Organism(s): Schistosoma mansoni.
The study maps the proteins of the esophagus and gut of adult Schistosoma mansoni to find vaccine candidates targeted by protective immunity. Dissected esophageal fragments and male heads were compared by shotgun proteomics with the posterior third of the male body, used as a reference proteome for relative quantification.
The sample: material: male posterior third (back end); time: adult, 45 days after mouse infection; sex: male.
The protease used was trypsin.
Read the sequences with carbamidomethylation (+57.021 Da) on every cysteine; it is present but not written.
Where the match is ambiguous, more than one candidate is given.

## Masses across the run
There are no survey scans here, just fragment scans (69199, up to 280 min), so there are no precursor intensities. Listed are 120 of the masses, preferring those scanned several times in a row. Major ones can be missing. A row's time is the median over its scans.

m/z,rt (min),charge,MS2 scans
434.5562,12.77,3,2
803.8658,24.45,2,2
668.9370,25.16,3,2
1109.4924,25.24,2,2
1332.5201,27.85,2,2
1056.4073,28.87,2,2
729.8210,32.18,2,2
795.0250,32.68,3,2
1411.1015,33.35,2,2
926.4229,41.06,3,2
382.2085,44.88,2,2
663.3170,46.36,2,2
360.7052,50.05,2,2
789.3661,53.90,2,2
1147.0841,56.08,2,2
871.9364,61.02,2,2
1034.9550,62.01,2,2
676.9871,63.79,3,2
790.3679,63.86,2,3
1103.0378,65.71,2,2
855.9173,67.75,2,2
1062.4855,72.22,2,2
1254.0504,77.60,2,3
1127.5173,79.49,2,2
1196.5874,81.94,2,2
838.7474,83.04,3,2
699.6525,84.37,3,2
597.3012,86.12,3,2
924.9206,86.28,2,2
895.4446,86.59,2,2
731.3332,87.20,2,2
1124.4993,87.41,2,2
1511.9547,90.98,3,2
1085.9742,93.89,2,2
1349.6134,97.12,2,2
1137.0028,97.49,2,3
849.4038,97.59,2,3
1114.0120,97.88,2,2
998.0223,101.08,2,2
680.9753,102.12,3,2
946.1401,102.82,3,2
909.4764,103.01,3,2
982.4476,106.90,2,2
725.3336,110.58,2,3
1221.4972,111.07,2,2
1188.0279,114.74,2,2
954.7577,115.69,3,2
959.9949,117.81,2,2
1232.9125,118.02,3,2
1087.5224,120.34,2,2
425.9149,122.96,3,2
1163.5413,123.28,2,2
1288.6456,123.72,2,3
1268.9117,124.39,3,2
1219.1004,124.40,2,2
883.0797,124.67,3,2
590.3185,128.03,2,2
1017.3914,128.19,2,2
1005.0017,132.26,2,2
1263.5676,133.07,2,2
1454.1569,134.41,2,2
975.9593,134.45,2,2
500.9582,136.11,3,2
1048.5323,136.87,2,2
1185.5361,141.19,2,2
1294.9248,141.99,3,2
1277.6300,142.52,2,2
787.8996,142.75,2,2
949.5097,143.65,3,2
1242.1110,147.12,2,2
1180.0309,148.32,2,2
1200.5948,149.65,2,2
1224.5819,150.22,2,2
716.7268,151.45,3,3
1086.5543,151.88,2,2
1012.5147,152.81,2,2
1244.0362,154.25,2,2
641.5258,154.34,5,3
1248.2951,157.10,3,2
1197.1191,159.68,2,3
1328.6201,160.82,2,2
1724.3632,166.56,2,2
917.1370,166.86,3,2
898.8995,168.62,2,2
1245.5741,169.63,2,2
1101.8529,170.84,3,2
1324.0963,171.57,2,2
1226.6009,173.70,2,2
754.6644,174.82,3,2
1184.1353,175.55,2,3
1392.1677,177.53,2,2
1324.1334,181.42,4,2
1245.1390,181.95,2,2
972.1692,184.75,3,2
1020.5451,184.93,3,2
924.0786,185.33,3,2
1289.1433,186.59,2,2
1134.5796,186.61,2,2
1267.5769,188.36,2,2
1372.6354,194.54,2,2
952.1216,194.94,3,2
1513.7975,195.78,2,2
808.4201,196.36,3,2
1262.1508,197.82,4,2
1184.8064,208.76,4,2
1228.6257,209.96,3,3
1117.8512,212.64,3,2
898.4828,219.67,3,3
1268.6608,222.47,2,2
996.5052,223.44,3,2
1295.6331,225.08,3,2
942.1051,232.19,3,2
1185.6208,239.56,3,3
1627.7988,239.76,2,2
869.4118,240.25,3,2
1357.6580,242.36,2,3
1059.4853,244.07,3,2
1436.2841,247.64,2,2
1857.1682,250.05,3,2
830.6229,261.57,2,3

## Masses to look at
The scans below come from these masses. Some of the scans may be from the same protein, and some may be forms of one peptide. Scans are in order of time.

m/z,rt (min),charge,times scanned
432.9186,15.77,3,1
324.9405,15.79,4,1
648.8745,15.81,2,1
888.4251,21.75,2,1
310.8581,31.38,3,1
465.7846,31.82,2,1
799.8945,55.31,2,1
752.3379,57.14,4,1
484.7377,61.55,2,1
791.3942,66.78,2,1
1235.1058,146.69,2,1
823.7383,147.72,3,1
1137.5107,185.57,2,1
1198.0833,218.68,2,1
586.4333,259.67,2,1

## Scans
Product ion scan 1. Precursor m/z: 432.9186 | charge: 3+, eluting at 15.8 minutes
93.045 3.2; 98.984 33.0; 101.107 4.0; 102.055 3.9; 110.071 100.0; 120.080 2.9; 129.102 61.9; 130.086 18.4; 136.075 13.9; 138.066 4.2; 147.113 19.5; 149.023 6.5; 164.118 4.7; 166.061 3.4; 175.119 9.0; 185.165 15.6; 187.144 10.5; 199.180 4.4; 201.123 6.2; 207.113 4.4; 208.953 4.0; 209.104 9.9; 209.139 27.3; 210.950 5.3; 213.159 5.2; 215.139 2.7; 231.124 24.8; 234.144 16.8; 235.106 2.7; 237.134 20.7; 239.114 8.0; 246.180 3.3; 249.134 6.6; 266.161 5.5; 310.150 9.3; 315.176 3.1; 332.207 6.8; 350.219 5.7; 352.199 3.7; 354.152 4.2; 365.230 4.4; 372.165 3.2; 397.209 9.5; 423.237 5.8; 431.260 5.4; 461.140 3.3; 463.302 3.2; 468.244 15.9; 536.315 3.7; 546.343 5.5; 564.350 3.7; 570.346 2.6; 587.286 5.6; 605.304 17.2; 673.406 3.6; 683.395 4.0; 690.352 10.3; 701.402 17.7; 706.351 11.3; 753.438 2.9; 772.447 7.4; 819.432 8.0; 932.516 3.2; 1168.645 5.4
Peptide: KHVIITHAYSK
ID confidence: high, 99%
Assigned peaks: 147.113 y1 | 234.144 y2 | 397.209 y3 | 468.244 y4 | 605.304 y5 | 706.351 y6 | 819.432 y7 | 932.516 y8 | 1168.645 y10 | 266.161 b2 | 365.230 b3 | 129.102 y1-H2O | 130.086 y1-NH3 | 249.134 b2-NH3 | 101.107 a1 | 310.150 internal THA | 350.219 internal HVI | 352.199 internal ITH | 372.165 internal HAY | 423.237 internal ITHA | 463.302 internal HVII | 110.071 imm(H) | 136.075 imm(Y)

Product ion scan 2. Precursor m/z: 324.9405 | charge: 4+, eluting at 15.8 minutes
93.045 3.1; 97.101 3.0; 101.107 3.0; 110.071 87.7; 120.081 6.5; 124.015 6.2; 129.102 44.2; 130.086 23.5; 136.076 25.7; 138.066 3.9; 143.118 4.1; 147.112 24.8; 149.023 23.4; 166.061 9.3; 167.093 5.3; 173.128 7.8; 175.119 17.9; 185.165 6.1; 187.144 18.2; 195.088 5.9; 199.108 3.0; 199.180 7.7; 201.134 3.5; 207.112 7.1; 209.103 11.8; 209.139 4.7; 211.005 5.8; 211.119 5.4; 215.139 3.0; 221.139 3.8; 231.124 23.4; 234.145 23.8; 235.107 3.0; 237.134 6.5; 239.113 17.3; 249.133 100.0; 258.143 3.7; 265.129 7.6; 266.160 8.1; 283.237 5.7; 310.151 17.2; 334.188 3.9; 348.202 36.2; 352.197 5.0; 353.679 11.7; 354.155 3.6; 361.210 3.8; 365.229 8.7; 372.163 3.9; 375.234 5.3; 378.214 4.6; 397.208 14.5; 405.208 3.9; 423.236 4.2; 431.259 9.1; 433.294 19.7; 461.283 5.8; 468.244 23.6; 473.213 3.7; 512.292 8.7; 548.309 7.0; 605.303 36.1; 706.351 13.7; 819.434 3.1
The same neutral mass as scan 1, at another charge and at about the same time. Shared peaks include scan 1's b3, y1, y2, y3, y4, y5, y6 and y7.
Peptide: KHVIITHAYSK
ID confidence: high, 99%
Assigned peaks: 147.112 y1 | 234.145 y2 | 397.208 y3 | 199.108 y3++ | 468.244 y4 | 605.303 y5 | 706.351 y6 | 353.679 y6++ | 819.434 y7 | 266.160 b2 | 365.229 b3 | 129.102 y1-H2O | 130.086 y1-NH3 | 249.133 b2-NH3 | 348.202 b3-NH3 | 461.283 b4-NH3 | 101.107 a1 | 187.144 internal IT-CO | 207.112 internal AY-CO | 209.103 internal HA | 209.139 internal HV-CO | 211.119 internal TH-CO | 215.139 internal IT | 235.107 internal AY | 237.134 internal HV | 239.113 internal TH | 310.151 internal THA | 334.188 internal ITH-H2O | 352.197 internal ITH | 372.163 internal HAY | 423.236 internal ITHA | 473.213 internal THAY | 110.071 imm(H) | 136.076 imm(Y)

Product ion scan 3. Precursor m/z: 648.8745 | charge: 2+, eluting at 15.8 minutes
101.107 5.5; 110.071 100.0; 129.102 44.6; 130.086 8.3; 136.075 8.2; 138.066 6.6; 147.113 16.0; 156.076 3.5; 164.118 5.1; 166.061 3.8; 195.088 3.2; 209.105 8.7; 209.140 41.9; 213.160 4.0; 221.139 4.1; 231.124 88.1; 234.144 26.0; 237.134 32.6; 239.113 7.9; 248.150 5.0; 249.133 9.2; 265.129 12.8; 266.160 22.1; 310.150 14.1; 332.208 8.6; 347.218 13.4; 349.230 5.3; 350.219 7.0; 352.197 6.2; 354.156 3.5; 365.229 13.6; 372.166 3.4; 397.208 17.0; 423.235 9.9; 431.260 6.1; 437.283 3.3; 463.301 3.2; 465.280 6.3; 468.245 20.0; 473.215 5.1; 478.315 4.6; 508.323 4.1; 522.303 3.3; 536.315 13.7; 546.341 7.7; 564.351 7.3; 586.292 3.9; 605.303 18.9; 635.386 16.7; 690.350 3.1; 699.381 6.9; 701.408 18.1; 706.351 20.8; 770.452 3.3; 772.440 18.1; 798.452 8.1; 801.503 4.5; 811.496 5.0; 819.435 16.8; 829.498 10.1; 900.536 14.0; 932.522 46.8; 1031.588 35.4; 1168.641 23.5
The same neutral mass as scan 1, in a different charge state and at about the same time. The peaks in common include that scan's y2, y3, y4, y5, y6, y7, y8 and y10.
Peptide: KHVIITHAYSK
ID confidence: high, 99%
Assigned peaks: 147.113 y1 | 234.144 y2 | 397.208 y3 | 468.245 y4 | 605.303 y5 | 706.351 y6 | 819.435 y7 | 932.522 y8 | 1031.588 y9 | 1168.641 y10 | 266.160 b2 | 365.229 b3 | 478.315 b4 | 829.498 b7 | 900.536 b8 | 129.102 y1-H2O | 130.086 y1-NH3 | 248.150 b2-H2O | 249.133 b2-NH3 | 347.218 b3-H2O | 811.496 b7-H2O | 101.107 a1 | 801.503 a7 | 209.105 internal HA | 209.140 internal HV-CO | 213.160 internal VI | 237.134 internal HV | 239.113 internal TH | 310.150 internal THA | 350.219 internal HVI | 352.197 internal ITH | 372.166 internal HAY | 423.235 internal ITHA | 463.301 internal HVII | 465.280 internal IITH | 473.215 internal THAY | 110.071 imm(H) | 136.075 imm(Y)

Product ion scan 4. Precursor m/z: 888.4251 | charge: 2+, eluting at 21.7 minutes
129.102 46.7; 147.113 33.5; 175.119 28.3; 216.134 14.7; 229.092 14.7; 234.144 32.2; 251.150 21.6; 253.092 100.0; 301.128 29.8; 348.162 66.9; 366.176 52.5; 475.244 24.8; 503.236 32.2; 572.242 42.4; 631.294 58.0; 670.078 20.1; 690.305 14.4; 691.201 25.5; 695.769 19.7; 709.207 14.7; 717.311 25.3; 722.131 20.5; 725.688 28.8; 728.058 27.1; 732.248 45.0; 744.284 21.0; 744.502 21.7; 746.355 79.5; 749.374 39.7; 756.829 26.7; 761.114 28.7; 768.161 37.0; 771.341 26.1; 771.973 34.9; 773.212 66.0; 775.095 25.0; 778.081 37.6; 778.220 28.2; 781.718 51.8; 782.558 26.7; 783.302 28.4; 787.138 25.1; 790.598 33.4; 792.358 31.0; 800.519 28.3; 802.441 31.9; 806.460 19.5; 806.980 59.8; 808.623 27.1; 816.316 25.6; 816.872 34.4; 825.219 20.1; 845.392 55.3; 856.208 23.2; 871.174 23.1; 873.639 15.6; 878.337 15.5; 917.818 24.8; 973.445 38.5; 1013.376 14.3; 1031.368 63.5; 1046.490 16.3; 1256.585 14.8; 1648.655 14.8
Peptide: HDLHQVDQINNNNSK
ID confidence: high, 99%
Assigned peaks: 147.113 y1 | 234.144 y2 | 1046.490 y9 | 253.092 b2 | 366.176 b3 | 503.236 b4 | 631.294 b5 | 845.392 b7 | 973.445 b8 | 129.102 y1-H2O | 216.134 y2-H2O | 1256.585 y11-NH3 | 348.162 b3-H2O

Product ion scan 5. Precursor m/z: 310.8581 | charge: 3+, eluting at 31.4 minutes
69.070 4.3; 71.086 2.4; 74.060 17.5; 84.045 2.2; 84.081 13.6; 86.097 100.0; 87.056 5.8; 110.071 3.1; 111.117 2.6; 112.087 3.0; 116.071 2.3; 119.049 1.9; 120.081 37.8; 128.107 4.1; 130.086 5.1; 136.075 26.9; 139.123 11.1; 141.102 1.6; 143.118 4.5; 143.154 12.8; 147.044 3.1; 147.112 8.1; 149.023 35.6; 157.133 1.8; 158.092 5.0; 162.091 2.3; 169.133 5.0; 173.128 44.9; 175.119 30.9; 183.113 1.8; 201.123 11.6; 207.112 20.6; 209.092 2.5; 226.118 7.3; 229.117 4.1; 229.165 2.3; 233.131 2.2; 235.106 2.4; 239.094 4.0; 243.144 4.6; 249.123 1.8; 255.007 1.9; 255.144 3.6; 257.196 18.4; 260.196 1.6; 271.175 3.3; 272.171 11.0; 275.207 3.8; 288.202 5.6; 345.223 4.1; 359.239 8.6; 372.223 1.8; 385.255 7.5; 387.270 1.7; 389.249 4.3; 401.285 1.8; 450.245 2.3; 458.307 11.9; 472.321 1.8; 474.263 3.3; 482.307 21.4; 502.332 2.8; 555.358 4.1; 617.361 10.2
Peptide: LSIDINKK
ID confidence: high, 99%
Assigned peaks: 147.112 y1 | 74.060 y1++ | 275.207 y2 | 389.249 y3 | 502.332 y4 | 617.361 y5 | 201.123 b2 | 130.086 y1-NH3 | 257.196 y2-H2O | 372.223 y3-NH3 | 183.113 b2-H2O | 173.128 a2 | 84.081 imm(K-NH3) | 86.097 imm(L/I) | 87.056 imm(N)

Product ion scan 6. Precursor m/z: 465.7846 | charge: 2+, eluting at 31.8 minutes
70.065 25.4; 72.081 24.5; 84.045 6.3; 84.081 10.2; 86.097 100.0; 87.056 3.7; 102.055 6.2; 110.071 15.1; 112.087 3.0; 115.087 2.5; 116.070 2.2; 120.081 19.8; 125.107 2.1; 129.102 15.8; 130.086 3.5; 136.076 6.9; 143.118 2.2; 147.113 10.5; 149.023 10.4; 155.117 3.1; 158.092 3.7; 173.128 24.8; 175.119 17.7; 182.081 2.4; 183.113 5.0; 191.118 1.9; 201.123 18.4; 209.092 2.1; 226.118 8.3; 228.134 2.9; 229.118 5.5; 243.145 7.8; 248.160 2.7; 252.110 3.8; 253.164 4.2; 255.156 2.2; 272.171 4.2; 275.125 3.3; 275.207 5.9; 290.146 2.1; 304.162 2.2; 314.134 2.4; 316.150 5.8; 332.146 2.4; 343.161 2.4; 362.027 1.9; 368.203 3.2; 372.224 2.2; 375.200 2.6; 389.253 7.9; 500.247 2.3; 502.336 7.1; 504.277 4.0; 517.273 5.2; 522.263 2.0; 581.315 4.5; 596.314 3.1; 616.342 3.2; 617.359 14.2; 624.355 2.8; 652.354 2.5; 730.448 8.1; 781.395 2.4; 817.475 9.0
Same neutral mass as scan 5, at another charge and at about the same time. The peaks in common include scan 5's b2, y1, y2, y3, y4 and y5.
Peptide: LSIDINKK
ID confidence: high, 99%
Assigned peaks: 147.113 y1 | 275.207 y2 | 389.253 y3 | 502.336 y4 | 617.359 y5 | 730.448 y6 | 817.475 y7 | 201.123 b2 | 129.102 y1-H2O | 130.086 y1-NH3 | 372.224 y3-NH3 | 183.113 b2-H2O | 173.128 a2 | 228.134 internal IN | 229.118 internal ID | 243.145 internal NK | 316.150 internal SID | 343.161 internal DIN | 84.081 imm(K-NH3) | 86.097 imm(L/I) | 87.056 imm(N)

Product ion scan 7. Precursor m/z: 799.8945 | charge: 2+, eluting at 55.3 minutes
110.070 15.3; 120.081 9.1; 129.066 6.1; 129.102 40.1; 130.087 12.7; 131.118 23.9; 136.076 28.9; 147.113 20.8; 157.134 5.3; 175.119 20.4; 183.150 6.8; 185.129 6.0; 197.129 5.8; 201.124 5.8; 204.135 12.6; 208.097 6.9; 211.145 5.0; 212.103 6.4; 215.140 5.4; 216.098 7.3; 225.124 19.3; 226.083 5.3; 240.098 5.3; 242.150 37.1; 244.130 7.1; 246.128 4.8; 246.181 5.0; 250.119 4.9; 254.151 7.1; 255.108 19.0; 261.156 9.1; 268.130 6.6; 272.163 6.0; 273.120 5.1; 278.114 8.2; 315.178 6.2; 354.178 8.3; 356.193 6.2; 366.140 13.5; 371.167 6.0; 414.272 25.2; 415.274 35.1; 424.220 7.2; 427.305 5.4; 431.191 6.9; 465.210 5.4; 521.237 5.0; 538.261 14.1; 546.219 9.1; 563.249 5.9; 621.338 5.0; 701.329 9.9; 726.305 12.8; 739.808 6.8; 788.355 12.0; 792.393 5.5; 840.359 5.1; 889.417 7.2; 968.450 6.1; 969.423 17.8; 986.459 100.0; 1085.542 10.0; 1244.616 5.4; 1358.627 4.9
Peptide: LQNGTVPTSYNYNK
ID confidence: high, 99%
Assigned peaks: 147.113 y1 | 261.156 y2 | 424.220 y3 | 538.261 y4 | 701.329 y5 | 788.355 y6 | 889.417 y7 | 986.459 y8 | 242.150 b2 | 356.193 b3 | 129.102 y1-H2O | 130.087 y1-NH3 | 244.130 y2-NH3 | 521.237 y4-NH3 | 968.450 y8-H2O | 969.423 y8-NH3 | 225.124 b2-NH3 | 197.129 internal VP | 201.124 internal TV | 250.119 internal YN-CO | 255.108 internal NGT-H2O | 273.120 internal NGT | 278.114 internal YN | 563.249 internal PTSYN | 726.305 internal PTSYNY | 136.076 imm(Y)

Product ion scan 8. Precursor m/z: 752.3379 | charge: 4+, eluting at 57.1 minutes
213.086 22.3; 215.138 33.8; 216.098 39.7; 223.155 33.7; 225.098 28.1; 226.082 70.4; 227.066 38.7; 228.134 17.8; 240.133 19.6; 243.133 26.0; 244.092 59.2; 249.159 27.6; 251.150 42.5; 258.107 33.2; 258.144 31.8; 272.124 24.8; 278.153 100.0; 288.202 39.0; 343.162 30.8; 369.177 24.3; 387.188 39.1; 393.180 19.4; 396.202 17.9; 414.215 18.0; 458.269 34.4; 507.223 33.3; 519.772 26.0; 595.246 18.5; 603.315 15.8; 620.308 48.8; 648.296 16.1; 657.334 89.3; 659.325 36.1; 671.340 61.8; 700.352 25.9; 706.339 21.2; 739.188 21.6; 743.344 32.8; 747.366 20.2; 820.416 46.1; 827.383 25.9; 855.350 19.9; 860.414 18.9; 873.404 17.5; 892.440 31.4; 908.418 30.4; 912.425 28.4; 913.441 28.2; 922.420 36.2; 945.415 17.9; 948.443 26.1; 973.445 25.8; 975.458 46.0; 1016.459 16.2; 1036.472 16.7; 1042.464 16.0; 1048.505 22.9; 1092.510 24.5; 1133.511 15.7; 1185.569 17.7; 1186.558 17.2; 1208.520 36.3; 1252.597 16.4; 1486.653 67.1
Peptide: QDPSTTISHHNYHSTDHNNSILNDMK
ID confidence: fairly high, 90%
Assigned peaks: 278.153 y2 | 393.180 y3 | 507.223 y4 | 620.308 y5 | 820.416 y7 | 1048.505 y9 | 1185.569 y10 | 244.092 b2 | 226.082 b2-H2O | 227.066 b2-NH3 | 216.098 a2 | 343.162 internal LND | 387.188 internal PSTT

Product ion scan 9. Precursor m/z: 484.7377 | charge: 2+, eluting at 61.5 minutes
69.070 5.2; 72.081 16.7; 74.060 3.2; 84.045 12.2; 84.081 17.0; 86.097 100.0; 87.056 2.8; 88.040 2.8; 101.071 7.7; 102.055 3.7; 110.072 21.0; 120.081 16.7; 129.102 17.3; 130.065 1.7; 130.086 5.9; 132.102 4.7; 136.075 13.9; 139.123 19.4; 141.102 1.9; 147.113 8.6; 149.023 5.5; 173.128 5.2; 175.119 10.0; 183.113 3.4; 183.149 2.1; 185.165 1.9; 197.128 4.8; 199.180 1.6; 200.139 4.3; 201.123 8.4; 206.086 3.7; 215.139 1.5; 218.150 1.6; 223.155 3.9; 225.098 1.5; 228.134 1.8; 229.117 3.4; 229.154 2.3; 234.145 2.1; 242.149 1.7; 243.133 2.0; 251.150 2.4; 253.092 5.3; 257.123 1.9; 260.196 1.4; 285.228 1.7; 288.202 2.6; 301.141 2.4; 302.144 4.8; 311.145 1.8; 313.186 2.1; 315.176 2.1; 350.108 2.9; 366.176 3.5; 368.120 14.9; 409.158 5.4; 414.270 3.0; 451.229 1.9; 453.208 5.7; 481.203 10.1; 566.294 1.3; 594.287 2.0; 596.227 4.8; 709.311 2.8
Peptide: IDDHIDQI
ID confidence: high, 98%
Assigned peaks: 132.102 y1 | 229.117 b2 | 481.203 b4 | 594.287 b5 | 709.311 b6 | 242.149 y2-H2O | 243.133 y2-NH3 | 201.123 a2 | 453.208 a4 | 566.294 a5 | 366.176 internal DHI | 368.120 internal DDH | 84.045 imm(Q-NH3) | 86.097 imm(L/I) | 88.040 imm(D) | 101.071 imm(Q) | 110.072 imm(H)

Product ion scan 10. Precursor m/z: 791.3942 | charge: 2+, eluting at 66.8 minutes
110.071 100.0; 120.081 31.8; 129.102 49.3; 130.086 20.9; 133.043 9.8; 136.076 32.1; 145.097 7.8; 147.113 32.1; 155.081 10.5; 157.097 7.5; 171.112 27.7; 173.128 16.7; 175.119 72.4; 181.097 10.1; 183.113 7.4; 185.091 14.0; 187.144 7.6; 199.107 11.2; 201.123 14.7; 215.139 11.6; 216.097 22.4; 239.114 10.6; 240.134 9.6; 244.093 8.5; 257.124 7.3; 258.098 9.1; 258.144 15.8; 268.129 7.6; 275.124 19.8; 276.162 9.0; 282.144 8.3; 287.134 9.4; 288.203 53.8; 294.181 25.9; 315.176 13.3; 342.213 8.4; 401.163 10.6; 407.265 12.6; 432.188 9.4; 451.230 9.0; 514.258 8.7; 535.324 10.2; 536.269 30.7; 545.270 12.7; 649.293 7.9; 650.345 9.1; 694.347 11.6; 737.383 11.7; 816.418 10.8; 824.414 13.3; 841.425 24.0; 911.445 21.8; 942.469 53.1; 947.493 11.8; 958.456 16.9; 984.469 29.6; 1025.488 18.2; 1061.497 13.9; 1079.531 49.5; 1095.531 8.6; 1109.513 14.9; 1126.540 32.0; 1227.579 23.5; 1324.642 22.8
Peptide: LGSPTTNSSSN[Deamidated]QLFK
ID confidence: fairly high, 95%
Assigned peaks: 147.113 y1 | 294.181 y2 | 407.265 y3 | 535.324 y4 | 650.345 y5 | 737.383 y6 | 824.414 y7 | 911.445 y8 | 1025.488 y9 | 1126.540 y10 | 1227.579 y11 | 1324.642 y12 | 171.112 b2 | 258.144 b3 | 129.102 y1-H2O | 130.086 y1-NH3 | 1109.513 y10-NH3 | 240.134 b3-H2O | 120.081 imm(F)

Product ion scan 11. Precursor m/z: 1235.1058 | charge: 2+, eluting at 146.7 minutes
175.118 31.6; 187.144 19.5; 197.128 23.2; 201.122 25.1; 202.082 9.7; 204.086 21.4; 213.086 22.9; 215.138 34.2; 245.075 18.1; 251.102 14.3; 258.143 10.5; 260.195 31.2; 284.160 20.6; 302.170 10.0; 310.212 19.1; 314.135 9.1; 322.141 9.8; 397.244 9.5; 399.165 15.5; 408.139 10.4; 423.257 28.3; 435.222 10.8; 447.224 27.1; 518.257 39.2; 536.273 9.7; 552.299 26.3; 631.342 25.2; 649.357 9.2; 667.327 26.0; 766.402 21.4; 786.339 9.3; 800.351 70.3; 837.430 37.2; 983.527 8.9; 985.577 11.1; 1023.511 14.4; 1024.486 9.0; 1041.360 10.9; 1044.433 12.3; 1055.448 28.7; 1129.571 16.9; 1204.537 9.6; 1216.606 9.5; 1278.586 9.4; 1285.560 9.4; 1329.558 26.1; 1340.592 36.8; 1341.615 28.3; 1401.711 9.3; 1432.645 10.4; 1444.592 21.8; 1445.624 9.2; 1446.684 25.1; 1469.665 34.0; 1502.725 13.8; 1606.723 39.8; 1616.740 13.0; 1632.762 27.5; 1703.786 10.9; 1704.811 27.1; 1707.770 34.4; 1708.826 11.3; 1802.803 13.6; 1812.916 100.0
Peptide: ITISYAITHESTEADAVDEYLK
ID confidence: high, 99%
Assigned peaks: 260.195 y2 | 423.257 y3 | 552.299 y4 | 667.327 y5 | 766.402 y6 | 837.430 y7 | 1023.511 y9 | 1340.592 y12 | 1469.665 y13 | 1606.723 y14 | 1707.770 y15 | 215.138 b2 | 649.357 b6 | 1129.571 b10 | 1216.606 b11 | 1446.684 b13 | 1632.762 b15 | 1703.786 b16 | 1802.803 y16-H2O | 197.128 b2-H2O | 310.212 b3-H2O | 397.244 b4-H2O | 631.342 b6-H2O | 187.144 a2 | 284.160 internal TIS-H2O | 302.170 internal TIS | 322.141 internal SYA | 408.139 internal DEY | 435.222 internal ISYA

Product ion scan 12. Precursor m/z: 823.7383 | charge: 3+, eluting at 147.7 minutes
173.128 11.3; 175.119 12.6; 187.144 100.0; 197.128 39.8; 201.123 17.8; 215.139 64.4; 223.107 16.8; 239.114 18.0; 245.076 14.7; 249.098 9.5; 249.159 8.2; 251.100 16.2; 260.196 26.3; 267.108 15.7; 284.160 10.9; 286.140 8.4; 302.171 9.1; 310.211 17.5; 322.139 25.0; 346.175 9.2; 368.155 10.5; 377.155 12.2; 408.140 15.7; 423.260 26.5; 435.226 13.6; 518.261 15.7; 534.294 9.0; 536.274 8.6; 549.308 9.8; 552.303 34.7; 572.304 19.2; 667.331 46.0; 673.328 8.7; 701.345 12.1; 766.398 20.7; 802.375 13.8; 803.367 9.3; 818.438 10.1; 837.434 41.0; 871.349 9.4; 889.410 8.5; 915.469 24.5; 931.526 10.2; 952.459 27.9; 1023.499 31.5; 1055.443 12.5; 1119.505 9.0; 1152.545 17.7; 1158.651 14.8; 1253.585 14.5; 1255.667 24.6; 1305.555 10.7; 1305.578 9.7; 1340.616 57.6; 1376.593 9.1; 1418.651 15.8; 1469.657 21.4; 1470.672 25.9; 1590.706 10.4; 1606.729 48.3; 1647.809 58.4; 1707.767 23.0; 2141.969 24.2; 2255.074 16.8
Same neutral mass as scan 11, at another charge. The peaks in common include scan 11's y5, y6, y7, y9, y12, y13, y14 and y15.
Peptide: ITISYAITHESTEADAVDEYLK
ID confidence: high, 99%
Assigned peaks: 260.196 y2 | 423.260 y3 | 552.303 y4 | 667.331 y5 | 766.398 y6 | 837.434 y7 | 952.459 y8 | 1023.499 y9 | 1152.545 y10 | 1253.585 y11 | 1340.616 y12 | 1469.657 y13 | 1606.729 y14 | 1707.767 y15 | 2141.969 y19 | 2255.074 y20 | 215.139 b2 | 534.294 y4-H2O | 197.128 b2-H2O | 310.211 b3-H2O | 187.144 a2 | 173.128 internal IS-CO | 201.123 internal IS | 223.107 internal SY-CO | 239.114 internal TH | 245.076 internal DE | 249.098 internal HE-H2O | 251.100 internal SY | 267.108 internal HE | 284.160 internal TIS-H2O | 286.140 internal DAV | 302.171 internal TIS | 322.139 internal SYA | 368.155 internal THE | 408.140 internal DEY | 435.226 internal ISYA | 1470.672 y13 isotope

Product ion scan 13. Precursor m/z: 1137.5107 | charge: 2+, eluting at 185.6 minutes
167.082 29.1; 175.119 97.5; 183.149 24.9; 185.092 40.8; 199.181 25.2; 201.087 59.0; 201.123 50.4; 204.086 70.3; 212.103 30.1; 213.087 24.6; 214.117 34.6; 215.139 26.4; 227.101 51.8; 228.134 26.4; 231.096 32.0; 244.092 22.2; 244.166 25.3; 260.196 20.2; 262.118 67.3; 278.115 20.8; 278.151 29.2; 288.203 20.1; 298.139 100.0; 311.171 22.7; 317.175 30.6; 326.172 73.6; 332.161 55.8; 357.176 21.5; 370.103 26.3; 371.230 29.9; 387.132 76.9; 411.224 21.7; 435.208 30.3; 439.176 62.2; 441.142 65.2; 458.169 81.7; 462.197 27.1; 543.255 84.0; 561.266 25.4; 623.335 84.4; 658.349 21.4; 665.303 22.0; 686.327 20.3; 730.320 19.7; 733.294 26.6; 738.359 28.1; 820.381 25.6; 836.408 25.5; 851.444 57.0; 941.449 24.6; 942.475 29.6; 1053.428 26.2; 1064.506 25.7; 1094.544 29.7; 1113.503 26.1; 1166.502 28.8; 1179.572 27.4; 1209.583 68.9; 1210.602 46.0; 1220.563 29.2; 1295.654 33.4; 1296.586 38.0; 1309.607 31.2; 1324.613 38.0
Peptide: no confident match

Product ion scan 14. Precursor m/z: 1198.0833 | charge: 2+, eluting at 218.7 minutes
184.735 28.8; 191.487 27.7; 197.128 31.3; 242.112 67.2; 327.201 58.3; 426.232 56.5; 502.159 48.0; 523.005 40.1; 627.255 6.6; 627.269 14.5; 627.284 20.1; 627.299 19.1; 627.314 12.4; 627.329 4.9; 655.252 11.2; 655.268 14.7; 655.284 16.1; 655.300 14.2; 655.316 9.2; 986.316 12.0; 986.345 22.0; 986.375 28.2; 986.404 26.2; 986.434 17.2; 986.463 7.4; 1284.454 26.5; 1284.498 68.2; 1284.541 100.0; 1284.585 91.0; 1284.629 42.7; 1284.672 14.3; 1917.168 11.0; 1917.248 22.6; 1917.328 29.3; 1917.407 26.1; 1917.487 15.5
Peptide: unassigned

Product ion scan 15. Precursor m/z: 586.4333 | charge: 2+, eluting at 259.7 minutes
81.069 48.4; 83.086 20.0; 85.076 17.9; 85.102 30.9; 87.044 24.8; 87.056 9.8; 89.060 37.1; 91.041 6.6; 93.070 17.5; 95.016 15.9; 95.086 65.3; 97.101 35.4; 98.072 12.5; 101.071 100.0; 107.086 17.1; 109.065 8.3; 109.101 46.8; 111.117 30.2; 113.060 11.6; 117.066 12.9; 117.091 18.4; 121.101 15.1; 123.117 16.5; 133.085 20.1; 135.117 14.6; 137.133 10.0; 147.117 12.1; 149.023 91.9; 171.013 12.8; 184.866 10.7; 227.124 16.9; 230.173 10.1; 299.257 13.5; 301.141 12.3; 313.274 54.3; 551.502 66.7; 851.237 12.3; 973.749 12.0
Peptide: no reliable match

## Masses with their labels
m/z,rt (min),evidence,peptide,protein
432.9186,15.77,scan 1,KHVIITHAYSK,Rab GTPase domain-containing protein (A0A3Q0KDD7)
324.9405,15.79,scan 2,KHVIITHAYSK,Rab GTPase domain-containing protein (A0A3Q0KDD7)
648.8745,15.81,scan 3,KHVIITHAYSK,Rab GTPase domain-containing protein (A0A3Q0KDD7)
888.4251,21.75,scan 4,HDLHQVDQINNNNSK,Rab GTPase domain-containing protein (A0A3Q0KDD7)
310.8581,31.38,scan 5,LSIDINKK,Rab GTPase domain-containing protein (A0A3Q0KDD7)
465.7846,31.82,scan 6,LSIDINKK,Rab GTPase domain-containing protein (A0A3Q0KDD7)
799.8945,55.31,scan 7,LQNGTVPTSYNYNK,Rab GTPase domain-containing protein (A0A3Q0KDD7)
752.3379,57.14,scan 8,QDPSTTISHHNYHSTDHNNSILNDMK,Rab GTPase domain-containing protein (A0A3Q0KDD7)
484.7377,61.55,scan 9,IDDHIDQI,Rab GTPase domain-containing protein (A0A3Q0KDD7)
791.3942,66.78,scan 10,LGSPTTNSSSN[Deamidated]QLFK,Rab GTPase domain-containing protein (A0A3Q0KDD7)
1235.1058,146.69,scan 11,ITISYAITHESTEADAVDEYLK,Rab GTPase domain-containing protein (A0A3Q0KDD7)
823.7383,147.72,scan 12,ITISYAITHESTEADAVDEYLK,Rab GTPase domain-containing protein (A0A3Q0KDD7)
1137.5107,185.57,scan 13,unlabelled,-
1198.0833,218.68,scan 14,unlabelled,-
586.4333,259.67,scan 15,unlabelled,-

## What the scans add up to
- Scans 1, 2, 3, 4, 5, 6, 7, 8, 9, 10, 11 and 12: 8 peptides of Rab GTPase domain-containing protein (A0A3Q0KDD7). These scans cover residues 193-207, 209-216, 247-301, 345-366 and 378-396 of its 396 residues.